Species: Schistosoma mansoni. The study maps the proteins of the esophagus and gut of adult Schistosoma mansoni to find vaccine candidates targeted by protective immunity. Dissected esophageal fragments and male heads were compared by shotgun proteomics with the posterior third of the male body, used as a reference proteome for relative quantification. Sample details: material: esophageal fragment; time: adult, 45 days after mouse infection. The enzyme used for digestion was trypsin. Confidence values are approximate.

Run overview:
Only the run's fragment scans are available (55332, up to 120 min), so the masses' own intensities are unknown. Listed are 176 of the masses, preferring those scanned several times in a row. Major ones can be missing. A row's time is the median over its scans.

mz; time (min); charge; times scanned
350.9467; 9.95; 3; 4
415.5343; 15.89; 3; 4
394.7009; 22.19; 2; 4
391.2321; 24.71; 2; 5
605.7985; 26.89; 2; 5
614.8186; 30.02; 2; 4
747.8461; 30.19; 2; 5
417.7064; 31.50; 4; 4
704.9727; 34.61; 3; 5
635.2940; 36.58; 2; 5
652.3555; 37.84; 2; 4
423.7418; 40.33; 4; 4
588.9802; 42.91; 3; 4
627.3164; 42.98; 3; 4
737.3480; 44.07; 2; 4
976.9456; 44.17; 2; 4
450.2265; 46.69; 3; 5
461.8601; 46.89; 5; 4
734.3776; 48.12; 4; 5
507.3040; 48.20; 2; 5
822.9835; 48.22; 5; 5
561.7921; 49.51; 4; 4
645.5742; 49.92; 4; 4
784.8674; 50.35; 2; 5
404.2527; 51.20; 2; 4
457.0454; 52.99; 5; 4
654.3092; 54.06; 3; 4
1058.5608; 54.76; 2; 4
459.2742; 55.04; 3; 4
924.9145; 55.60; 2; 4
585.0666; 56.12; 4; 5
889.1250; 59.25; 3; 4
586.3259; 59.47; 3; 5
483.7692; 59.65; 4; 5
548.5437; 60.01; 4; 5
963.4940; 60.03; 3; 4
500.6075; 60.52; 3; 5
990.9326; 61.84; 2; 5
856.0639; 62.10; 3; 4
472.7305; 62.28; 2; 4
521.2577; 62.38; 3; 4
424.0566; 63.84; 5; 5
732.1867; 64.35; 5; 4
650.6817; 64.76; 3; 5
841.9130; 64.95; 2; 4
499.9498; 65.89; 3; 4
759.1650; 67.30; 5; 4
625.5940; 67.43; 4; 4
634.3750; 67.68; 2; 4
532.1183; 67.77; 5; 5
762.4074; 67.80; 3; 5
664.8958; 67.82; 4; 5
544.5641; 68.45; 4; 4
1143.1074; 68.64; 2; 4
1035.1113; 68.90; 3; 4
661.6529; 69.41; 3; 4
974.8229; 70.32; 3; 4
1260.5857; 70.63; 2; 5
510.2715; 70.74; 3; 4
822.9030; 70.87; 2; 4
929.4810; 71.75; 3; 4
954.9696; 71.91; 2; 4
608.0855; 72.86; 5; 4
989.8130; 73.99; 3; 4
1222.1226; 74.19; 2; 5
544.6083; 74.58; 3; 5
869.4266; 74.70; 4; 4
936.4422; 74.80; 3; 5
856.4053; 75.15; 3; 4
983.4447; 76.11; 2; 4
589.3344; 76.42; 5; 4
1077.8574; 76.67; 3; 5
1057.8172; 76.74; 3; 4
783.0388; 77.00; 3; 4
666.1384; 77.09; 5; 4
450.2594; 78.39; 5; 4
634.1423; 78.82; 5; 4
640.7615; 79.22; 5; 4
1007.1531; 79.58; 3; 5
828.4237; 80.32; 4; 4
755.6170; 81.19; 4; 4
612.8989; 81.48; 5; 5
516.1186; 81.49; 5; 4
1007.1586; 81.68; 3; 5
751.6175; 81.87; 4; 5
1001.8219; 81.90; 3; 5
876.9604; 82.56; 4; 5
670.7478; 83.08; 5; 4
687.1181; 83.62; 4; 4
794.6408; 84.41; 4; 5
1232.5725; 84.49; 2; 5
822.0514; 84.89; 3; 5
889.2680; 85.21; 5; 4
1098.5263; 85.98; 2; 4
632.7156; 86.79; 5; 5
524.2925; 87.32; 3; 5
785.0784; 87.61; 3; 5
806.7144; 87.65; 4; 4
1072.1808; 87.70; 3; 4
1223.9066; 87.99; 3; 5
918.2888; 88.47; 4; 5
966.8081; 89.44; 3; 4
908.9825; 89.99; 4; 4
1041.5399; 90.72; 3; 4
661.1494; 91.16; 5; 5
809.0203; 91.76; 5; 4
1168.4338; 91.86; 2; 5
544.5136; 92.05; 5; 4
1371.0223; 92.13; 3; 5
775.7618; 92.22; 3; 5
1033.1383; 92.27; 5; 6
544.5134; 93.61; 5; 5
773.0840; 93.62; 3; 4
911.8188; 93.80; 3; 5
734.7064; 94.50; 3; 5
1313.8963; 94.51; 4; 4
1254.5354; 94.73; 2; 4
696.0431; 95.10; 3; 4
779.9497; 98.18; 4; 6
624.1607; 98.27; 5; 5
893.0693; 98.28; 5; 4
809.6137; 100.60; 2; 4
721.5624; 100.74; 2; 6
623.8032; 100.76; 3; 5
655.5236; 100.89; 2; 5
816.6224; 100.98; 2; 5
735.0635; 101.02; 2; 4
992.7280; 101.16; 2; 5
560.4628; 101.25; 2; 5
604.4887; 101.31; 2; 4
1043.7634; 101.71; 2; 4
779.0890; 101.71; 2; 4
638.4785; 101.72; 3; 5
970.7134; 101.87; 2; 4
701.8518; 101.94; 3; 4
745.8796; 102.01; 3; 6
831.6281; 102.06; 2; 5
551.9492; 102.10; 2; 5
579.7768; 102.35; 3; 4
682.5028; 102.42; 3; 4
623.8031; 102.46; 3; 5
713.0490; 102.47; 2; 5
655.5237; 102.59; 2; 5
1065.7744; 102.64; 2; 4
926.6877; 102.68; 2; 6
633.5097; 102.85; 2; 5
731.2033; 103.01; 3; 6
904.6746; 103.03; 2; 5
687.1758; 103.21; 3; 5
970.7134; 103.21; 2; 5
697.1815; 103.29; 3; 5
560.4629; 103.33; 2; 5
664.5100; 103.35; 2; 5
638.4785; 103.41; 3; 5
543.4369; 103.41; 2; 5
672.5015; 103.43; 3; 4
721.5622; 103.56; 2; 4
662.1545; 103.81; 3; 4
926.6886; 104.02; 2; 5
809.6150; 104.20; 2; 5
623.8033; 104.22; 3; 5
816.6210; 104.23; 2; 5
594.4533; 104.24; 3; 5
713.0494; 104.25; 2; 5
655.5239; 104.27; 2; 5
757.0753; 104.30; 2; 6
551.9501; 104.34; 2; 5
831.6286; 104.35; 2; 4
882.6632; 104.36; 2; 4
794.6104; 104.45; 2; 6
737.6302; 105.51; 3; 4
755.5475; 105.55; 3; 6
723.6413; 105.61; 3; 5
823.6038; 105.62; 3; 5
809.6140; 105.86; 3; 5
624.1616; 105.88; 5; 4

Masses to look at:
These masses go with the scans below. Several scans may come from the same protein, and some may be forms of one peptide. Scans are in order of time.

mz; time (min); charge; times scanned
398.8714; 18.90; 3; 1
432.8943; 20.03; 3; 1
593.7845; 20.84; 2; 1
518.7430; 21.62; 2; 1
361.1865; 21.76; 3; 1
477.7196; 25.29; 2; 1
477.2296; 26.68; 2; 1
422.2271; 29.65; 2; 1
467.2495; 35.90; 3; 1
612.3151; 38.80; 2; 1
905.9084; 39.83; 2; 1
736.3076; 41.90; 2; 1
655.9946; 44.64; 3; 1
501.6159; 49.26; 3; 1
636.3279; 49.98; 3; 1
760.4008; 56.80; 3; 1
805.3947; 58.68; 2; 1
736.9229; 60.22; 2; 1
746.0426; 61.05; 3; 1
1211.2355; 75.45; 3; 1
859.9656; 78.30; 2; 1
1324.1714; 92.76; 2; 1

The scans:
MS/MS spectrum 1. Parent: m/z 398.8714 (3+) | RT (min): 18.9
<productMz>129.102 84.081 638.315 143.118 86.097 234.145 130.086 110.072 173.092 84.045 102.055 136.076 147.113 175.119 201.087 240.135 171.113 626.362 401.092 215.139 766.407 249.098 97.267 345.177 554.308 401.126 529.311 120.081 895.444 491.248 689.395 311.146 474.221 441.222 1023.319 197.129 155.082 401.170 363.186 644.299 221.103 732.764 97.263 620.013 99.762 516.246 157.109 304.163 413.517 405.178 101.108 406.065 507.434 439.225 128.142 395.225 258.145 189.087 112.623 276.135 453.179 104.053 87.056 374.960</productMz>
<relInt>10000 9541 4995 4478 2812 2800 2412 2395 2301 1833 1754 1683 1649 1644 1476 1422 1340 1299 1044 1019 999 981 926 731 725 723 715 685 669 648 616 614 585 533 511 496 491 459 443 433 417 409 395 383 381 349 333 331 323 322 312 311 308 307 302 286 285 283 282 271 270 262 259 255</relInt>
Top candidate: VAEEKFQESK [0.99]
Peak annotations: immonium E-H2O = 84.045, immonium K-NH3 = 84.081, immonium K = 101.108, immonium E = 102.055, immonium F = 120.081, y(1)-H2O = 129.102, y(1)-NH3 = 130.086, a(2) = 143.118, y(1) = 147.113, b(2) = 171.113, y(3)-H2O(2+) = 173.092, y(2) = 234.145, y(5)-NH3(2+) = 311.146, y(3)-H2O = 345.177, y(3) = 363.186, internal FQE = 405.178, y(7)-H2O(2+) = 439.225, y(4)-NH3 = 474.221, y(4) = 491.248, b(9)-NH3(2+) = 516.246, y(5) = 638.315, y(6) = 766.407, y(7) = 895.444

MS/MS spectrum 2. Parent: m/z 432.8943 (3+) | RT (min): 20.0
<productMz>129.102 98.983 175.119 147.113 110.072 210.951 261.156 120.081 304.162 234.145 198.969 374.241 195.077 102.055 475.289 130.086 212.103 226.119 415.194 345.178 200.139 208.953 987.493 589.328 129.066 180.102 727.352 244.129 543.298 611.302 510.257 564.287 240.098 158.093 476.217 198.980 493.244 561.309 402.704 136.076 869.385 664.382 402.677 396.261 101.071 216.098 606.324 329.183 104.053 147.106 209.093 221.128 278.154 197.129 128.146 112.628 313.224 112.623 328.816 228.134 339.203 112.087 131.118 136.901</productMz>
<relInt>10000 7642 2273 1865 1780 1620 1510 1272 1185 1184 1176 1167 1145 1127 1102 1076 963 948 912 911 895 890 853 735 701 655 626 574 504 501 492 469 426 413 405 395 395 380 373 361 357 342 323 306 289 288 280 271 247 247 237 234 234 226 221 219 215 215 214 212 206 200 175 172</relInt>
Top candidate: AKLM[Oxidation]TM[Oxidation]NTLNK [0.99]
Peak annotations: immonium M = 104.053, y(1)-H2O = 129.102, y(1)-NH3 = 130.086, y(1) = 147.113, b(2) = 200.139, y(2)-NH3 = 244.129, y(2) = 261.156, b(3) = 313.224, y(3) = 374.241, b(4)-CH4SO = 396.261, y(4) = 475.289, b(5)-H2O = 543.298, b(5) = 561.309, y(5) = 589.328

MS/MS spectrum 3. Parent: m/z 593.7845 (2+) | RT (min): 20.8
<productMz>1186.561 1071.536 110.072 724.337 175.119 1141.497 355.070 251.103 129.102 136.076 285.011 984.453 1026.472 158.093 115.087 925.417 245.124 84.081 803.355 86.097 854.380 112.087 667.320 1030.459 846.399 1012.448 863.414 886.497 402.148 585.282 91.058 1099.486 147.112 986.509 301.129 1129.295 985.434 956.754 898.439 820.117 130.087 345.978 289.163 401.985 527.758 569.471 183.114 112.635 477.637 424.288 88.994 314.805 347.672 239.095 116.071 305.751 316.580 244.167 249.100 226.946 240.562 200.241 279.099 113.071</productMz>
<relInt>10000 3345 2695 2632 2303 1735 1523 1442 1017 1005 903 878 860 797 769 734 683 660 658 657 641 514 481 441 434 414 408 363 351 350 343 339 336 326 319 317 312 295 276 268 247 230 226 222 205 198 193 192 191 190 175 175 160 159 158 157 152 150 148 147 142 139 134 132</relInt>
Top candidate: no peptide assigned

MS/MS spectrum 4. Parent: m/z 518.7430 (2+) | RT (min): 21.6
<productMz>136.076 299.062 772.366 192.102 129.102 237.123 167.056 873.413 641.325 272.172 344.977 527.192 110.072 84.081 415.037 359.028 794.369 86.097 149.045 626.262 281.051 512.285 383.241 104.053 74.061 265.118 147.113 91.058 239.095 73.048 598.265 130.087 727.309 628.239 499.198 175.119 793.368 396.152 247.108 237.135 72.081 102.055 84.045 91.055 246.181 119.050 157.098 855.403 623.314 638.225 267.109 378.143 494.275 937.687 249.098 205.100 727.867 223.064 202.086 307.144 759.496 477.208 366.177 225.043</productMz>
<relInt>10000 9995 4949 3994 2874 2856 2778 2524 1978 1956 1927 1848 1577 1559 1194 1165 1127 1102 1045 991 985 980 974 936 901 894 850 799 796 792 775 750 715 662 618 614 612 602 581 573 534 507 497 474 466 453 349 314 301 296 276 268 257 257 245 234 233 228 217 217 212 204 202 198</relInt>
Top candidate: YTMEEHVK [0.99]
Peak annotations: immonium V = 72.081, immonium T = 74.061, immonium E-H2O = 84.045, immonium K-NH3 = 84.081, immonium E = 102.055, immonium M = 104.053, immonium H = 110.072, y(1)-H2O = 129.102, y(1)-NH3 = 130.087, immonium Y = 136.076, y(1) = 147.113, a(2) = 237.123, internal HV = 237.135, y(2) = 246.181, b(2)-H2O = 247.108, internal EH-H2O = 249.098, b(2) = 265.118, internal EH = 267.109, internal EHV = 366.177, internal EEH-H2O = 378.143, y(3) = 383.241, internal EEH = 396.152, y(4)-H2O = 494.275, y(4) = 512.285, internal MEEH = 527.192, y(5)-H2O = 623.314, y(5) = 641.325, y(6) = 772.366, y(7)-H2O = 855.403, y(7) = 873.413

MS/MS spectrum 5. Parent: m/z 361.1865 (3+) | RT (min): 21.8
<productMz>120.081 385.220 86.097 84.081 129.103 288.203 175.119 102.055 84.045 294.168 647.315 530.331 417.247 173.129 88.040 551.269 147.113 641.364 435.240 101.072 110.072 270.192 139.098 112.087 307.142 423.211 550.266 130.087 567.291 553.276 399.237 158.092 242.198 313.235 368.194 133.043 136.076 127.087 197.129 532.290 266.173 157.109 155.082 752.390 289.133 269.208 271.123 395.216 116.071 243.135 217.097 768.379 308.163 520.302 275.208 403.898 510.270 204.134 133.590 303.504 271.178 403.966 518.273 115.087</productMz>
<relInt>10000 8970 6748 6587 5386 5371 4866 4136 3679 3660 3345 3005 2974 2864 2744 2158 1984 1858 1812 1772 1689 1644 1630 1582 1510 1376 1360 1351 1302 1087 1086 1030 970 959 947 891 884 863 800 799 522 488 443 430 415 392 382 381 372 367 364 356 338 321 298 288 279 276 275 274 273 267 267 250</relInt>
Top candidate: RLDFDC[Carbamidomethyl]KK [0.99]
Peak annotations: immonium K-NH3 = 84.081, immonium L/I = 86.097, immonium D = 88.040, immonium R-NH3 = 112.087, immonium F = 120.081, b(2)-NH3(2+) = 127.087, y(1)-H2O = 129.103, y(1)-NH3 = 130.087, immonium C(cam) = 133.043, y(1) = 147.113, a(2) = 242.198, b(2) = 270.192, y(2) = 275.208, b(3)-NH3 = 368.194, b(3) = 385.220, y(3) = 435.240, b(4) = 532.290, y(4) = 550.266, b(5) = 647.315
Probable co-eluting peptide: RHEQLEIR, 3+, precursor 360.87. Ions: y(1) = 175.119, y(2) = 288.203, b(2) = 294.168, y(3) = 417.247, b(3) = 423.211, y(4) = 530.331, b(4) = 551.269

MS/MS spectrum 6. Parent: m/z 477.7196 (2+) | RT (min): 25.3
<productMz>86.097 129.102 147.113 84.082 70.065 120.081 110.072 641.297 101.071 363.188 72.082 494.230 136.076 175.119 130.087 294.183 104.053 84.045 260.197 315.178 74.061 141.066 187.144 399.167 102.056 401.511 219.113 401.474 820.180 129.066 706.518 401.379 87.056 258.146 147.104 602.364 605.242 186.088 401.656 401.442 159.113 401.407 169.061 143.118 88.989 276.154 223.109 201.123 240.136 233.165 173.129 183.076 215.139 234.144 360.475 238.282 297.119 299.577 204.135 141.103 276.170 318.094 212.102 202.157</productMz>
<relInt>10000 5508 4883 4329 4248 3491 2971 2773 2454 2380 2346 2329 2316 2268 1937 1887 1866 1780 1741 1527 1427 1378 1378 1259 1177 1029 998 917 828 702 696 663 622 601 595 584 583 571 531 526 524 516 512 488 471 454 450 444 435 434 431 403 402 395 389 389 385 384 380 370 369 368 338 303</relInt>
Top candidate: ANQFMSEK [0.99]
Peak annotations: immonium E-H2O = 84.045, immonium K-NH3 = 84.082, immonium N = 87.056, immonium Q = 101.071, immonium E = 102.056, immonium M = 104.053, immonium F = 120.081, y(1)-H2O = 129.102, y(1)-NH3 = 130.087, y(1) = 147.113, b(2)-NH3 = 169.061, b(2) = 186.088, y(2)-H2O = 258.146, y(2) = 276.154, b(3)-NH3 = 297.119, y(3) = 363.188, y(4) = 494.230, y(5) = 641.297

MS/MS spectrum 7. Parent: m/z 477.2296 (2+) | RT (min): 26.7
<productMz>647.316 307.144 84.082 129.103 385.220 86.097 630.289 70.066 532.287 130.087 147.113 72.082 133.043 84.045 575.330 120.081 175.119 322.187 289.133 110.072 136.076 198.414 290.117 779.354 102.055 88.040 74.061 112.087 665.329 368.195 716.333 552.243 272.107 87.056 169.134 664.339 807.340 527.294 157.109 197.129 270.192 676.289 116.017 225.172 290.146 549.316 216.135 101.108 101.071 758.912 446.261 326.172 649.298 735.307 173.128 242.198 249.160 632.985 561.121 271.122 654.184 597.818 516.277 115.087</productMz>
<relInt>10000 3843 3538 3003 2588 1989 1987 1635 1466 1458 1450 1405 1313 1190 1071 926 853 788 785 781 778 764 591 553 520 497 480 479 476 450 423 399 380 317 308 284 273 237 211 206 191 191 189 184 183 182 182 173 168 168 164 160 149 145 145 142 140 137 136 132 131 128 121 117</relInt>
Relative to scan 5, the neutral mass is about 128.09 Da lighter. Shared peaks include that scan's b(2), b(3), b(4), b(5) and y(1). Shifted by that mass: that scan's y(3) to 307.144 (y(2) here).
Top candidate: RLDFDC[Carbamidomethyl]K [0.99]
Peak annotations: immonium K-NH3 = 84.082, immonium L/I = 86.097, immonium D = 88.040, immonium K = 101.108, immonium R-NH3 = 112.087, immonium F = 120.081, y(1)-H2O = 129.103, y(1)-NH3 = 130.087, immonium C(cam) = 133.043, y(1) = 147.113, a(2) = 242.198, b(2) = 270.192, y(2)-H2O = 289.133, y(2)-NH3 = 290.117, y(2) = 307.144, b(3)-NH3 = 368.195, b(3) = 385.220, b(4) = 532.287, b(5)-NH3 = 630.289, b(5) = 647.316, a(6) = 779.354, b(6) = 807.340

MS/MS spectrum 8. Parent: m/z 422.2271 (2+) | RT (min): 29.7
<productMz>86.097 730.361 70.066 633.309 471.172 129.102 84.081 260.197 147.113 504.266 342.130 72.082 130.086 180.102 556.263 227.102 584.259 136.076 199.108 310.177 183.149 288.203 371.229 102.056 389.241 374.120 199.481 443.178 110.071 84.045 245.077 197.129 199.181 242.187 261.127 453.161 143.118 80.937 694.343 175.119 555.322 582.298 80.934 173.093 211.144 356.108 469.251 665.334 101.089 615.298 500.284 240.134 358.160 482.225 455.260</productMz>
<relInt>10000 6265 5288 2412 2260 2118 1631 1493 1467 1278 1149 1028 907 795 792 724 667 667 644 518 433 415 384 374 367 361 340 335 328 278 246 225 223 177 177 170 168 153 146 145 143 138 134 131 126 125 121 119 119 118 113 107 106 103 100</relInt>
Top candidate: LPEDELK [0.99]
Peak annotations: immonium P = 70.066, immonium E-H2O = 84.045, immonium K-NH3 = 84.081, immonium L/I = 86.097, immonium E = 102.056, y(1)-H2O = 129.102, y(1)-NH3 = 130.086, y(1) = 147.113, a(2) = 183.149, internal PE-CO = 199.108, b(2) = 211.144, internal PE = 227.102, y(2)-H2O = 242.187, internal ED = 245.077, y(2) = 260.197, internal PED = 342.130, internal EDE-H2O = 356.108, internal DEL = 358.160, y(3)-H2O = 371.229, internal EDE = 374.120, y(3) = 389.241, internal PEDE = 471.172, y(4) = 504.266, a(5) = 556.263, b(5) = 584.259, y(5)-H2O = 615.298, y(5) = 633.309, y(6) = 730.361

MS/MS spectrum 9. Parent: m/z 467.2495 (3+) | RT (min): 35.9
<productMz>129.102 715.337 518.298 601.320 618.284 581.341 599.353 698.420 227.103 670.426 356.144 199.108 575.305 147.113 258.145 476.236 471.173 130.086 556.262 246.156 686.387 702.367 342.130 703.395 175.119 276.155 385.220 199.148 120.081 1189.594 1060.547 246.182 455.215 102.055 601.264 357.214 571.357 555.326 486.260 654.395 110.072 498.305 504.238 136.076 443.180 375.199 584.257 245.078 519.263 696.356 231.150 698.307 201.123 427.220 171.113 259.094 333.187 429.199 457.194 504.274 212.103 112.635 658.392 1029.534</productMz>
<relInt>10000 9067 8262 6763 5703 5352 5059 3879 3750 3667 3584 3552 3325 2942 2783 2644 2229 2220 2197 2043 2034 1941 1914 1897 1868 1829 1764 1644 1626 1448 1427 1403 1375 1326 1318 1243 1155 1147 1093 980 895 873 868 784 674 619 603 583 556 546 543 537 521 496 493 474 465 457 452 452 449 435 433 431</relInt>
Compared with scan 8, this peptide measures about 556.29 Da heavier. Recurring here: that scan's b(5) and y(1). Shifted by that mass: that scan's y(4) to 1060.547 (y(9) here), y(5) to 1189.594 (y(10) here).
Top candidate: LPEDELKVAEEK [0.99]
Peak annotations: immonium E = 102.055, y(1)-H2O = 129.102, y(1)-NH3 = 130.086, y(1) = 147.113, y(2)-H2O = 258.145, y(2) = 276.155, a(4) = 427.220, b(4) = 455.215, y(4) = 476.236, a(5) = 556.262, y(5) = 575.305, b(5) = 584.257, y(6) = 703.395, y(9) = 1060.547, y(10) = 1189.594

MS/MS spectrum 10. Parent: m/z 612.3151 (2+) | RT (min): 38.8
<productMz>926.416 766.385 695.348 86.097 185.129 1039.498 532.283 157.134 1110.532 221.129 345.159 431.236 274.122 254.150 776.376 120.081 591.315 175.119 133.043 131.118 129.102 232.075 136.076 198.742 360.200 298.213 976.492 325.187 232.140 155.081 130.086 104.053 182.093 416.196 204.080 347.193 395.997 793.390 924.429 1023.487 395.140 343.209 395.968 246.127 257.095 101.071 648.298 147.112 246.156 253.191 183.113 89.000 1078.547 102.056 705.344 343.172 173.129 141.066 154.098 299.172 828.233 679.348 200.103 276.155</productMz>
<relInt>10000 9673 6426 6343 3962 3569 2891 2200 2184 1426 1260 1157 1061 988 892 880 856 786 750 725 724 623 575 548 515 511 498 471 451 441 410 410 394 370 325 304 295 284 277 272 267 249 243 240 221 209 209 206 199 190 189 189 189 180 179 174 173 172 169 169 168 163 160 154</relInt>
Top candidate: IALC[Carbamidomethyl]AYTAQGR [0.99]
Peak annotations: immonium L/I = 86.097, immonium Q = 101.071, immonium C(cam) = 133.043, immonium Y = 136.076, a(2) = 157.134, y(1) = 175.119, b(2) = 185.129, internal AQ = 200.103, internal C[Carbamidomethyl]A-CO = 204.080, internal C[Carbamidomethyl]A = 232.075, y(2) = 232.140, internal LC[Carbamidomethyl]-CO = 246.127, internal LC[Carbamidomethyl] = 274.122, b(3) = 298.213, y(3)-NH3 = 343.172, internal ALC[Carbamidomethyl] = 345.159, y(3) = 360.200, internal C[Carbamidomethyl]AY = 395.140, internal ALC[Carbamidomethyl]A = 416.196, y(4) = 431.236, y(5) = 532.283, y(6) = 695.348, y(7) = 766.385, b(7) = 793.390, y(8) = 926.416, y(9) = 1039.498, y(10) = 1110.532

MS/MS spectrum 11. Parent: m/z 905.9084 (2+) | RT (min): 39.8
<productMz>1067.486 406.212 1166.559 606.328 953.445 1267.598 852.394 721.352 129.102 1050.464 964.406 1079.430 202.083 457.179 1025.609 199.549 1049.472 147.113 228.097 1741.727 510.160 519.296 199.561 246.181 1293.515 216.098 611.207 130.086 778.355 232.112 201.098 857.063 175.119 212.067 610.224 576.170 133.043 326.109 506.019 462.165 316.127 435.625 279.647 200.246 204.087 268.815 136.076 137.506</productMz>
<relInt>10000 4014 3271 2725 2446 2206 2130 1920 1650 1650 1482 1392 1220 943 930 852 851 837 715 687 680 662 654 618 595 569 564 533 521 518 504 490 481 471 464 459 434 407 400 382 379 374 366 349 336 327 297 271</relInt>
Top candidate: SNNNNTVNTMDSLC[Carbamidomethyl]VK [0.99]
Peak annotations: y(1)-H2O = 129.102, y(1)-NH3 = 130.086, immonium C(cam) = 133.043, y(1) = 147.113, b(2) = 202.083, internal NT = 216.098, y(2) = 246.181, b(3) = 316.127, y(3) = 406.212, internal NNNN = 457.179, internal NTMD = 462.165, y(4) = 519.296, y(5) = 606.328, y(6) = 721.352, y(7) = 852.394, y(8) = 953.445, y(9)-H2O = 1049.472, y(9)-NH3 = 1050.464, y(9) = 1067.486, y(10) = 1166.559, y(11) = 1267.598

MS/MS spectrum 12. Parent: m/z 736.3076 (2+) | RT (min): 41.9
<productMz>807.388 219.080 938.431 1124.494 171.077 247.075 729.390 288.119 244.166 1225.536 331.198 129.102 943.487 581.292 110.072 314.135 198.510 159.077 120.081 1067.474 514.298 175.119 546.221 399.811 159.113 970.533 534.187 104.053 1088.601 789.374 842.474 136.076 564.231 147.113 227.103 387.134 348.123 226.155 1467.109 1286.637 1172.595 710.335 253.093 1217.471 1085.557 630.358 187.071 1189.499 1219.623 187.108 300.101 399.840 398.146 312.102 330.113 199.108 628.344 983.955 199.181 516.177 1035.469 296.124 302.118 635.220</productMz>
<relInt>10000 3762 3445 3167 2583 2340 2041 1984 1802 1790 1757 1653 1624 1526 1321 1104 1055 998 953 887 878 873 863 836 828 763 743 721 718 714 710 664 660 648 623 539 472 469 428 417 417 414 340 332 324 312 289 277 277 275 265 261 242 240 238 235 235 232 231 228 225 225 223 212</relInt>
Top candidate: DMTGEMPESYSPK [0.99]
Peak annotations: immonium M = 104.053, y(1)-H2O = 129.102, immonium Y = 136.076, y(1) = 147.113, internal TG = 159.077, internal GE = 187.071, internal PE-CO = 199.108, a(2) = 219.080, y(2)-H2O = 226.155, internal PE = 227.103, y(2) = 244.166, b(2) = 247.075, internal TGE = 288.119, internal PES-H2O = 296.124, internal PES = 314.135, b(3)-H2O = 330.113, y(3) = 331.198, b(3) = 348.123, b(4)-H2O = 387.134, b(5)-H2O = 516.177, b(5) = 534.187, internal PESYS = 564.231, y(5) = 581.292, y(6) = 710.335, y(7)-H2O = 789.374, y(7) = 807.388, y(8) = 938.431, y(9) = 1067.474, y(10) = 1124.494, y(11) = 1225.536

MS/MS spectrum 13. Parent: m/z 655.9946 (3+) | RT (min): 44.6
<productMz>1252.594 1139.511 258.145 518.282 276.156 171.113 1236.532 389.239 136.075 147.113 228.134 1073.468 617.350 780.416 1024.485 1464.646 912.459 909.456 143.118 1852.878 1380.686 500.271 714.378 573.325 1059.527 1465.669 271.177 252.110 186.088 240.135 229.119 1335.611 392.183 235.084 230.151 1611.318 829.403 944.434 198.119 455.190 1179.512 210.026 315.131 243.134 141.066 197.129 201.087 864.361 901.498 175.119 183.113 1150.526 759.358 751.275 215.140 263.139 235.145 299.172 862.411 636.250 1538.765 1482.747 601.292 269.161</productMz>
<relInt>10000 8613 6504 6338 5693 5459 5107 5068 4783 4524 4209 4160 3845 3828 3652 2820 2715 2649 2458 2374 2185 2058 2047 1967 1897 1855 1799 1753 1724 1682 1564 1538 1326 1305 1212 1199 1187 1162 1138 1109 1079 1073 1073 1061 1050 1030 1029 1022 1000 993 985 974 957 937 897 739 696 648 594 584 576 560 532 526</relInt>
Top candidate: IGGAEGTKLDDEYVEIEK [0.99]
Peak annotations: immonium Y = 136.075, a(2) = 143.118, y(1) = 147.113, b(2) = 171.113, internal GGA = 186.088, internal AE = 201.087, internal EI-CO = 215.140, b(3) = 228.134, internal LD = 229.119, internal TK = 230.151, internal YV-CO = 235.145, internal EI = 243.134, y(2)-H2O = 258.145, internal YV = 263.139, a(4) = 271.177, y(2) = 276.156, b(4) = 299.172, internal GGAE = 315.131, y(3) = 389.239, internal EYV = 392.183, y(4)-H2O = 500.271, y(4) = 518.282, y(5) = 617.350, b(8) = 714.378, y(6) = 780.416, y(7) = 909.456, y(8) = 1024.485, y(9) = 1139.511, y(10) = 1252.594, y(11) = 1380.686, y(13) = 1538.765, y(17) = 1852.878

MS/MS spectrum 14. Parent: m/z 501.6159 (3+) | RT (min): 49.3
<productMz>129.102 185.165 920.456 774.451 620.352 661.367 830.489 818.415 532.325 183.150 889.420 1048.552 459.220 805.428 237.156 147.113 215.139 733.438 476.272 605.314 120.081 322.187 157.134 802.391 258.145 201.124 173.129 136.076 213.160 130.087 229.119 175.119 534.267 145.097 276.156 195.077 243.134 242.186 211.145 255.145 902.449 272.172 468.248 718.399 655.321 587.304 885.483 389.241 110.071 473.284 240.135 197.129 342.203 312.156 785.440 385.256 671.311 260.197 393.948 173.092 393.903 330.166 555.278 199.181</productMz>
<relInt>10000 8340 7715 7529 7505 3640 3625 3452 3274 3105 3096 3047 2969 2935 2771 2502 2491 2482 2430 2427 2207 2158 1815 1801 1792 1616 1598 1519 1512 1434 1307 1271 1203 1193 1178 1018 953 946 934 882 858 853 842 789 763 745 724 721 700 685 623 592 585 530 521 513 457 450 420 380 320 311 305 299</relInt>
Top candidate: LVELKDSIESLEK [0.99]
Peak annotations: y(1)-H2O = 129.102, y(1)-NH3 = 130.087, y(1) = 147.113, a(2) = 185.165, b(2) = 213.160, y(2)-H2O = 258.145, y(2) = 276.156, internal SIE-H2O = 312.156, internal SIE = 330.166, b(3) = 342.203, y(3) = 389.241, y(4) = 476.272, y(5)-H2O = 587.304, y(5) = 605.314, y(6) = 718.399, b(7) = 785.440, y(7) = 805.428, y(8)-H2O = 902.449, y(8) = 920.456, y(9) = 1048.552

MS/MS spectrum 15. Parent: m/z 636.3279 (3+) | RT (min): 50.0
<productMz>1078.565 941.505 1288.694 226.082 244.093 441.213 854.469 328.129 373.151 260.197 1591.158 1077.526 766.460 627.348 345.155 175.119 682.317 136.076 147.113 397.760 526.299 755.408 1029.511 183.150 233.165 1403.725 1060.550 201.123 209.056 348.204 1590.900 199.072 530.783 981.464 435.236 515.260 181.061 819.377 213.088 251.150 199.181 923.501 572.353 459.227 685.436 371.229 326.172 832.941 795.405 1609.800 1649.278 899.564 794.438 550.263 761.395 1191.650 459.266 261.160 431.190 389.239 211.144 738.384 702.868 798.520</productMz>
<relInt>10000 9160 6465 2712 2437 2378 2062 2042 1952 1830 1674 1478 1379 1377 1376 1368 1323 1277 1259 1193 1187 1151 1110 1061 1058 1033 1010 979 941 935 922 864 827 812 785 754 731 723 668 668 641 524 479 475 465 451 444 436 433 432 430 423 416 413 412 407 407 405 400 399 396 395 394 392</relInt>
Top candidate: ENFLDPLHSVQTHELK [0.99]
Peak annotations: y(1) = 147.113, internal PL-CO = 183.150, internal PL = 211.144, internal DP = 213.088, b(2)-H2O = 226.082, internal FL-CO = 233.165, b(2) = 244.093, internal LH = 251.150, y(2) = 260.197, internal FL = 261.160, internal LDP = 326.172, internal PLH = 348.204, y(3)-H2O = 371.229, b(3)-H2O = 373.151, y(3) = 389.239, internal PLHS = 435.236, y(4) = 526.299, y(9)-H2O(2+) = 530.783, y(5) = 627.348, y(6)-NH3 = 738.384, y(6) = 755.408, y(7) = 854.469, y(8)-H2O = 923.501, y(8) = 941.505, y(9)-H2O = 1060.550, y(9) = 1078.565, y(10) = 1191.650, y(11) = 1288.694, y(12) = 1403.725

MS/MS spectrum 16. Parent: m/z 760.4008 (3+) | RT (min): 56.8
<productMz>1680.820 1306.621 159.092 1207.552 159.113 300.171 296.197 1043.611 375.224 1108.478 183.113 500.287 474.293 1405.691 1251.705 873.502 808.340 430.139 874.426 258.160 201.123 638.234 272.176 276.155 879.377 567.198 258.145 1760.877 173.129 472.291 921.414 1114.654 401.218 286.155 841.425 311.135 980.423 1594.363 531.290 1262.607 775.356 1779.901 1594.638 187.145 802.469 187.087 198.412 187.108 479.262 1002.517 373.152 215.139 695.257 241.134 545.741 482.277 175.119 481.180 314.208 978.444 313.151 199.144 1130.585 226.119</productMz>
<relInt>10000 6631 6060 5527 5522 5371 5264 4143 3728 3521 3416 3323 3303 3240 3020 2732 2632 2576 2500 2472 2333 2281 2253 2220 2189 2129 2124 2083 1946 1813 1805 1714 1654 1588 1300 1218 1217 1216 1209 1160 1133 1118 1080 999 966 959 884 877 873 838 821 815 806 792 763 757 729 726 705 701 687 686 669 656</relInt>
Top candidate: VTLWVPGC[Carbamidomethyl]DHAGIATQVVVEK [0.99]
Peak annotations: immonium W = 159.092, a(2) = 173.129, b(2)-H2O = 183.113, internal TL-CO = 187.145, internal VV = 199.144, b(2) = 201.123, internal TL = 215.139, y(2)-H2O = 258.145, internal WV-CO = 258.160, internal LW-CO = 272.176, y(2) = 276.155, internal WV = 286.155, b(3)-H2O = 296.197, internal LW = 300.171, b(3) = 314.208, y(3) = 375.224, internal TLW = 401.218, internal PGC[Carbamidomethyl]D = 430.139, a(4) = 472.291, y(4) = 474.293, b(4)-H2O = 482.277, b(4) = 500.287, internal PGC[Carbamidomethyl]DH = 567.198, internal PGC[Carbamidomethyl]DHA = 638.234, y(7) = 802.469, y(8) = 873.502, b(19)(2+) = 1002.517, y(10) = 1043.611, y(11) = 1114.654, y(12) = 1251.705, y(16) = 1680.820, y(17) = 1779.901
Probable co-eluting peptide: SVGNSVVIEQHEPQYLEQKVEDELNR, 4+, precursor 760.63. Ions: y(1) = 175.119, b(2) = 187.108, y(4) = 531.290, y(6) = 775.356, y(7) = 874.426, y(9) = 1130.585, y(14) = 1760.877

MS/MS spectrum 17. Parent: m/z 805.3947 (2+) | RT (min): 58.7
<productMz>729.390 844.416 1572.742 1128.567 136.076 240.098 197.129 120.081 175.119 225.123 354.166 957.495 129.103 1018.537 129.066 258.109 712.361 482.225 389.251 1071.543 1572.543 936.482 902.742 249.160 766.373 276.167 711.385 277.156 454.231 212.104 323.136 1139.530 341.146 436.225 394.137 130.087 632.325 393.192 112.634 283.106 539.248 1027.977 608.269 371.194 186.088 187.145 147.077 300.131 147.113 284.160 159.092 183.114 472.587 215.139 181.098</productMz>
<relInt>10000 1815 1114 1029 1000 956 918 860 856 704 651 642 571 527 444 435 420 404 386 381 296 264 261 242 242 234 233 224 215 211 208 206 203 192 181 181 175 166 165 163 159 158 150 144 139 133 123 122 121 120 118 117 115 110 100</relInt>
Top candidate: [Gln->pyro-Glu]-QLEQGNLDPNELTR [0.99]
Peak annotations: y(1) = 175.119, internal QG = 186.088, internal LT-CO = 187.145, a(2) = 197.129, internal PN = 212.104, internal LT = 215.139, b(2) = 225.123, internal EQ-H2O = 240.098, internal EQ = 258.109, y(2) = 276.167, internal QGN = 300.131, internal PNE-H2O = 323.136, internal PNE = 341.146, b(3) = 354.166, internal LEQ = 371.194, y(3) = 389.251, a(4) = 454.231, b(4) = 482.225, b(5) = 539.248, y(6)-H2O = 711.385, y(6)-NH3 = 712.361, y(6) = 729.390, b(7) = 766.373, y(7) = 844.416, y(8) = 957.495, y(9) = 1071.543, y(10) = 1128.567

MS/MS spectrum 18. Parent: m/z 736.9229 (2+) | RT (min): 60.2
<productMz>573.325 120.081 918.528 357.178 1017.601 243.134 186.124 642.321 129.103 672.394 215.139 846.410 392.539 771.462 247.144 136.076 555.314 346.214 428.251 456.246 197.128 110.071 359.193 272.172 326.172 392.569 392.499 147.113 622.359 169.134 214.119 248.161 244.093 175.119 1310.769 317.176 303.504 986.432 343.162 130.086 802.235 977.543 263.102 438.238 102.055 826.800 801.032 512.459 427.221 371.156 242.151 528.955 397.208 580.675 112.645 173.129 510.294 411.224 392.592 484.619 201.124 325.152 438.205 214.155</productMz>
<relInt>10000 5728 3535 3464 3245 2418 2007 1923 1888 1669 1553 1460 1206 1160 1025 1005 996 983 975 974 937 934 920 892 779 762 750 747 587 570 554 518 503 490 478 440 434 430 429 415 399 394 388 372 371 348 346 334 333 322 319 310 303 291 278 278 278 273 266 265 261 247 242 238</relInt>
Top candidate: LENVVFVVPVETK [0.99]
Peak annotations: immonium E = 102.055, immonium F = 120.081, y(1)-H2O = 129.103, y(1)-NH3 = 130.086, y(1) = 147.113, internal VP-CO = 169.134, internal NV-CO = 186.124, internal VP = 197.128, internal NV = 214.119, a(2) = 215.139, b(2) = 243.134, internal EN = 244.093, internal VF = 247.144, y(2) = 248.161, internal ENV-H2O = 325.152, internal PVE = 326.172, internal ENV = 343.162, internal VVF = 346.214, b(3) = 357.178, y(3)-H2O = 359.193, internal PVET = 427.221, a(4) = 428.251, b(4)-H2O = 438.238, b(4) = 456.246, b(5) = 555.314, y(5) = 573.325, y(6) = 672.394, y(7) = 771.462, y(8) = 918.528, y(9) = 1017.601

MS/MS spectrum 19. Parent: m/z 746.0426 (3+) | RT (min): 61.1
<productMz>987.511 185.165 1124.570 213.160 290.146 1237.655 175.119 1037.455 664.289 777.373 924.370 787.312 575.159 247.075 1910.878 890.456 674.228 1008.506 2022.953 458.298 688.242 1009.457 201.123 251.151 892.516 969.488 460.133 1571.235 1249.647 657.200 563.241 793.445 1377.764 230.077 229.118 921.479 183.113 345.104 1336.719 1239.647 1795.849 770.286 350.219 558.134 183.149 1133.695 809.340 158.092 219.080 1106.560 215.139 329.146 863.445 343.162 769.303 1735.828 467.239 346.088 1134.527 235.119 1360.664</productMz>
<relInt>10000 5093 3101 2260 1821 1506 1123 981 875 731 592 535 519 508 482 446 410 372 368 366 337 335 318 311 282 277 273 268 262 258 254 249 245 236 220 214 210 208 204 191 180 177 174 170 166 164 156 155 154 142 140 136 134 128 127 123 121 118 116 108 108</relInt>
Top candidate: LVIDDDNDVLHPLLTGTDDR [0.99]
Peak annotations: y(1)-NH3 = 158.092, y(1) = 175.119, a(2) = 185.165, internal ID-CO = 201.123, b(2) = 213.160, internal LT = 215.139, internal ID = 229.118, internal DN = 230.077, internal HP = 235.119, internal LH = 251.151, y(2) = 290.146, internal NDV = 329.146, internal DDN = 345.104, internal DDD = 346.088, internal VLH = 350.219, internal DDDN = 460.133, y(5) = 563.241, y(6) = 664.289, y(7) = 777.373, y(8) = 890.456, y(9) = 987.511, y(10)-H2O = 1106.560, y(10) = 1124.570, y(11) = 1237.655, y(12) = 1336.719, y(16) = 1795.849, y(17) = 1910.878
Probable co-eluting peptide: MDATVNEVEDLKVTSFPTLK, 3+, precursor 746.39. Ions: b(2) = 247.075, y(4) = 458.298, y(7) = 793.445, y(8) = 892.516, y(10) = 1133.695, y(12) = 1377.764

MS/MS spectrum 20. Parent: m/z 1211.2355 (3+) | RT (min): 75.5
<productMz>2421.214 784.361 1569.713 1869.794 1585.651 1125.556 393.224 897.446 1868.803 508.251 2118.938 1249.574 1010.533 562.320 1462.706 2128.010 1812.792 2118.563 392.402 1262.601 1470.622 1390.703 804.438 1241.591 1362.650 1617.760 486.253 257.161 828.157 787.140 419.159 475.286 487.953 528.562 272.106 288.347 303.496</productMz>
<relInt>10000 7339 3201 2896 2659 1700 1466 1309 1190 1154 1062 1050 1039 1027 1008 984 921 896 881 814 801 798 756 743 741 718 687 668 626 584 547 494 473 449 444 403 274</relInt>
Top candidate: LDDGINDNKTYLVSNVGGGIDDDDDLIFEDFAR at M+1 [0.85]
Peak annotations: y(3) = 393.224, y(4) = 508.251, y(6) = 784.361, y(7) = 897.446, y(8) = 1010.533, y(9) = 1125.556, b(11) = 1249.574, b(12) = 1362.650, y(12) = 1470.622, y(13) = 1585.651, y(16) = 1812.792, y(17) = 1869.794

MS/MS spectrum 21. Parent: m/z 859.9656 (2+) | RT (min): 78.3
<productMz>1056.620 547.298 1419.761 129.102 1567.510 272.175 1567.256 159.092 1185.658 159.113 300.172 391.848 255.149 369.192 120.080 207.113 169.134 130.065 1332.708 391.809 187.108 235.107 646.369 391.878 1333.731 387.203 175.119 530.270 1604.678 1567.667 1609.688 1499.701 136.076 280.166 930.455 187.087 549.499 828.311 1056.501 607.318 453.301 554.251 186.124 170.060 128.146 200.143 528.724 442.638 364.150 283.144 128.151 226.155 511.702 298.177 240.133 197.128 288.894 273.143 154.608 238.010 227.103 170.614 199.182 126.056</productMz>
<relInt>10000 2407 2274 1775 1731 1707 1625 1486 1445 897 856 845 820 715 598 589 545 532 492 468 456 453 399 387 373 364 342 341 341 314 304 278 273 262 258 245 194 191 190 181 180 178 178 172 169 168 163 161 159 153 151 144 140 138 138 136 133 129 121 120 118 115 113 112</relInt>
Top candidate: WLSFEPVTLVPFQR [0.99]
Peak annotations: immonium F = 120.080, immonium W = 159.092, internal PV-CO = 169.134, y(1) = 175.119, internal PV = 197.128, internal SF-CO = 207.113, internal EP = 227.103, internal SF = 235.107, a(2) = 272.175, internal PVT-H2O = 280.166, internal PVT = 298.177, b(2) = 300.172, internal SFE = 364.150, b(3)-H2O = 369.192, b(3) = 387.203, y(4)-NH3 = 530.270, y(4) = 547.298, y(5) = 646.369, y(9) = 1056.620, y(10) = 1185.658, y(12) = 1419.761

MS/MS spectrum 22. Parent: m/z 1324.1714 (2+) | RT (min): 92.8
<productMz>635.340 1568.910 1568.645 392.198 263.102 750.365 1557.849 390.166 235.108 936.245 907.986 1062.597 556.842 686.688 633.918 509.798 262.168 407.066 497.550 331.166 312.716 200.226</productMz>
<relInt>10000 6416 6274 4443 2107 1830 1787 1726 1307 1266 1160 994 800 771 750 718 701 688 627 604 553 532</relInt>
Top candidate: DFIDSLADVDPIEGVVLVDPEYVK [0.60]
Peak annotations: a(2) = 235.108, b(2) = 263.102, internal PEY = 390.166, y(5) = 635.340, y(6) = 750.365

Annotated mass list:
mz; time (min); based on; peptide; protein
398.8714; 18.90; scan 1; VAEEKFQESK; Sh3-containing grb2-like protein 3 (Endophilin III) (A0A5K4ECE5)
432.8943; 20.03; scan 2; AKLM[Oxidation]TM[Oxidation]NTLNK; Sh3-containing grb2-like protein 3 (Endophilin III) (A0A5K4ECE5)
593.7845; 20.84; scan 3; not assigned; -
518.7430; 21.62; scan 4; YTMEEHVK; Sh3-containing grb2-like protein 3 (Endophilin III) (A0A5K4ECE5)
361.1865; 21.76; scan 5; RLDFDC[Carbamidomethyl]KK; Sh3-containing grb2-like protein 3 (Endophilin III) (A0A5K4ECE5)
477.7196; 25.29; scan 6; ANQFMSEK; Sh3-containing grb2-like protein 3 (Endophilin III) (A0A5K4ECE5)
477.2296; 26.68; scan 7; RLDFDC[Carbamidomethyl]K; Sh3-containing grb2-like protein 3 (Endophilin III) (A0A5K4ECE5)
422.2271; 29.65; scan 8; LPEDELK; Sh3-containing grb2-like protein 3 (Endophilin III) (A0A5K4ECE5)
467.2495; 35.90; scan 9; LPEDELKVAEEK; Sh3-containing grb2-like protein 3 (Endophilin III) (A0A5K4ECE5)
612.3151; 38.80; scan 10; IALC[Carbamidomethyl]AYTAQGR; Valine--tRNA ligase (A0A3Q0KJL0)
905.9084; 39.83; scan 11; SNNNNTVNTMDSLC[Carbamidomethyl]VK; Valine--tRNA ligase (A0A3Q0KJL0)
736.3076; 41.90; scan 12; DMTGEMPESYSPK; Valine--tRNA ligase (A0A3Q0KJL0)
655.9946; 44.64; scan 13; IGGAEGTKLDDEYVEIEK; Sh3-containing grb2-like protein 3 (Endophilin III) (A0A5K4ECE5)
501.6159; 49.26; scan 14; LVELKDSIESLEK; Valine--tRNA ligase (A0A3Q0KJL0)
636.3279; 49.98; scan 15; ENFLDPLHSVQTHELK; Sh3-containing grb2-like protein 3 (Endophilin III) (A0A5K4ECE5)
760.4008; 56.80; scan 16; VTLWVPGC[Carbamidomethyl]DHAGIATQVVVEK; Valine--tRNA ligase (A0A3Q0KJL0)
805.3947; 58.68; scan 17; [Gln->pyro-Glu]-QLEQGNLDPNELTR; Valine--tRNA ligase (A0A3Q0KJL0)
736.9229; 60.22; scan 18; LENVVFVVPVETK; Xaa-Pro aminopeptidase (A0A5K4FE76)
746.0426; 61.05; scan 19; LVIDDDNDVLHPLLTGTDDR; Putative beta-arrestin 1 (A0A3Q0KKD3)
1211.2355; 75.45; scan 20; LDDGINDNKTYLVSNVGGGIDDDDDLIFEDFAR at M+1; Putative beta-arrestin 1 (A0A3Q0KKD3)
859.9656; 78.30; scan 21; WLSFEPVTLVPFQR; Xaa-Pro aminopeptidase (A0A5K4FE76)
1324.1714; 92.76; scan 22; DFIDSLADVDPIEGVVLVDPEYVK (uncertain); Putative beta-arrestin 1 (A0A3Q0KKD3), if the peptide is right

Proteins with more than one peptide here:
- Scans 1, 2, 4, 5, 6, 7, 8, 9, 13 and 15: 10 peptides of Sh3-containing grb2-like protein 3 (Endophilin III) (A0A5K4ECE5). These scans cover residues 32-57, 85-95, 148-171, 184-191 and 203-219 of its 375 residues.
- Scans 10, 11, 12, 14, 16 and 17: 6 peptides of Valine--tRNA ligase (A0A3Q0KJL0). These scans cover residues 65-77, 142-162, 665-678, 701-711, 875-890 and 1072-1084 of its 1288 residues.
- Scans 18 and 21: 2 peptides of Xaa-Pro aminopeptidase (A0A5K4FE76). These scans cover residues 600-612 and 644-657 of its 734 residues.
- Scans 19 and 20: 2 peptides of Putative beta-arrestin 1 (A0A3Q0KKD3). These scans cover residues 410-429 and 463-495 of its 536 residues. Scan 22 may belong here too.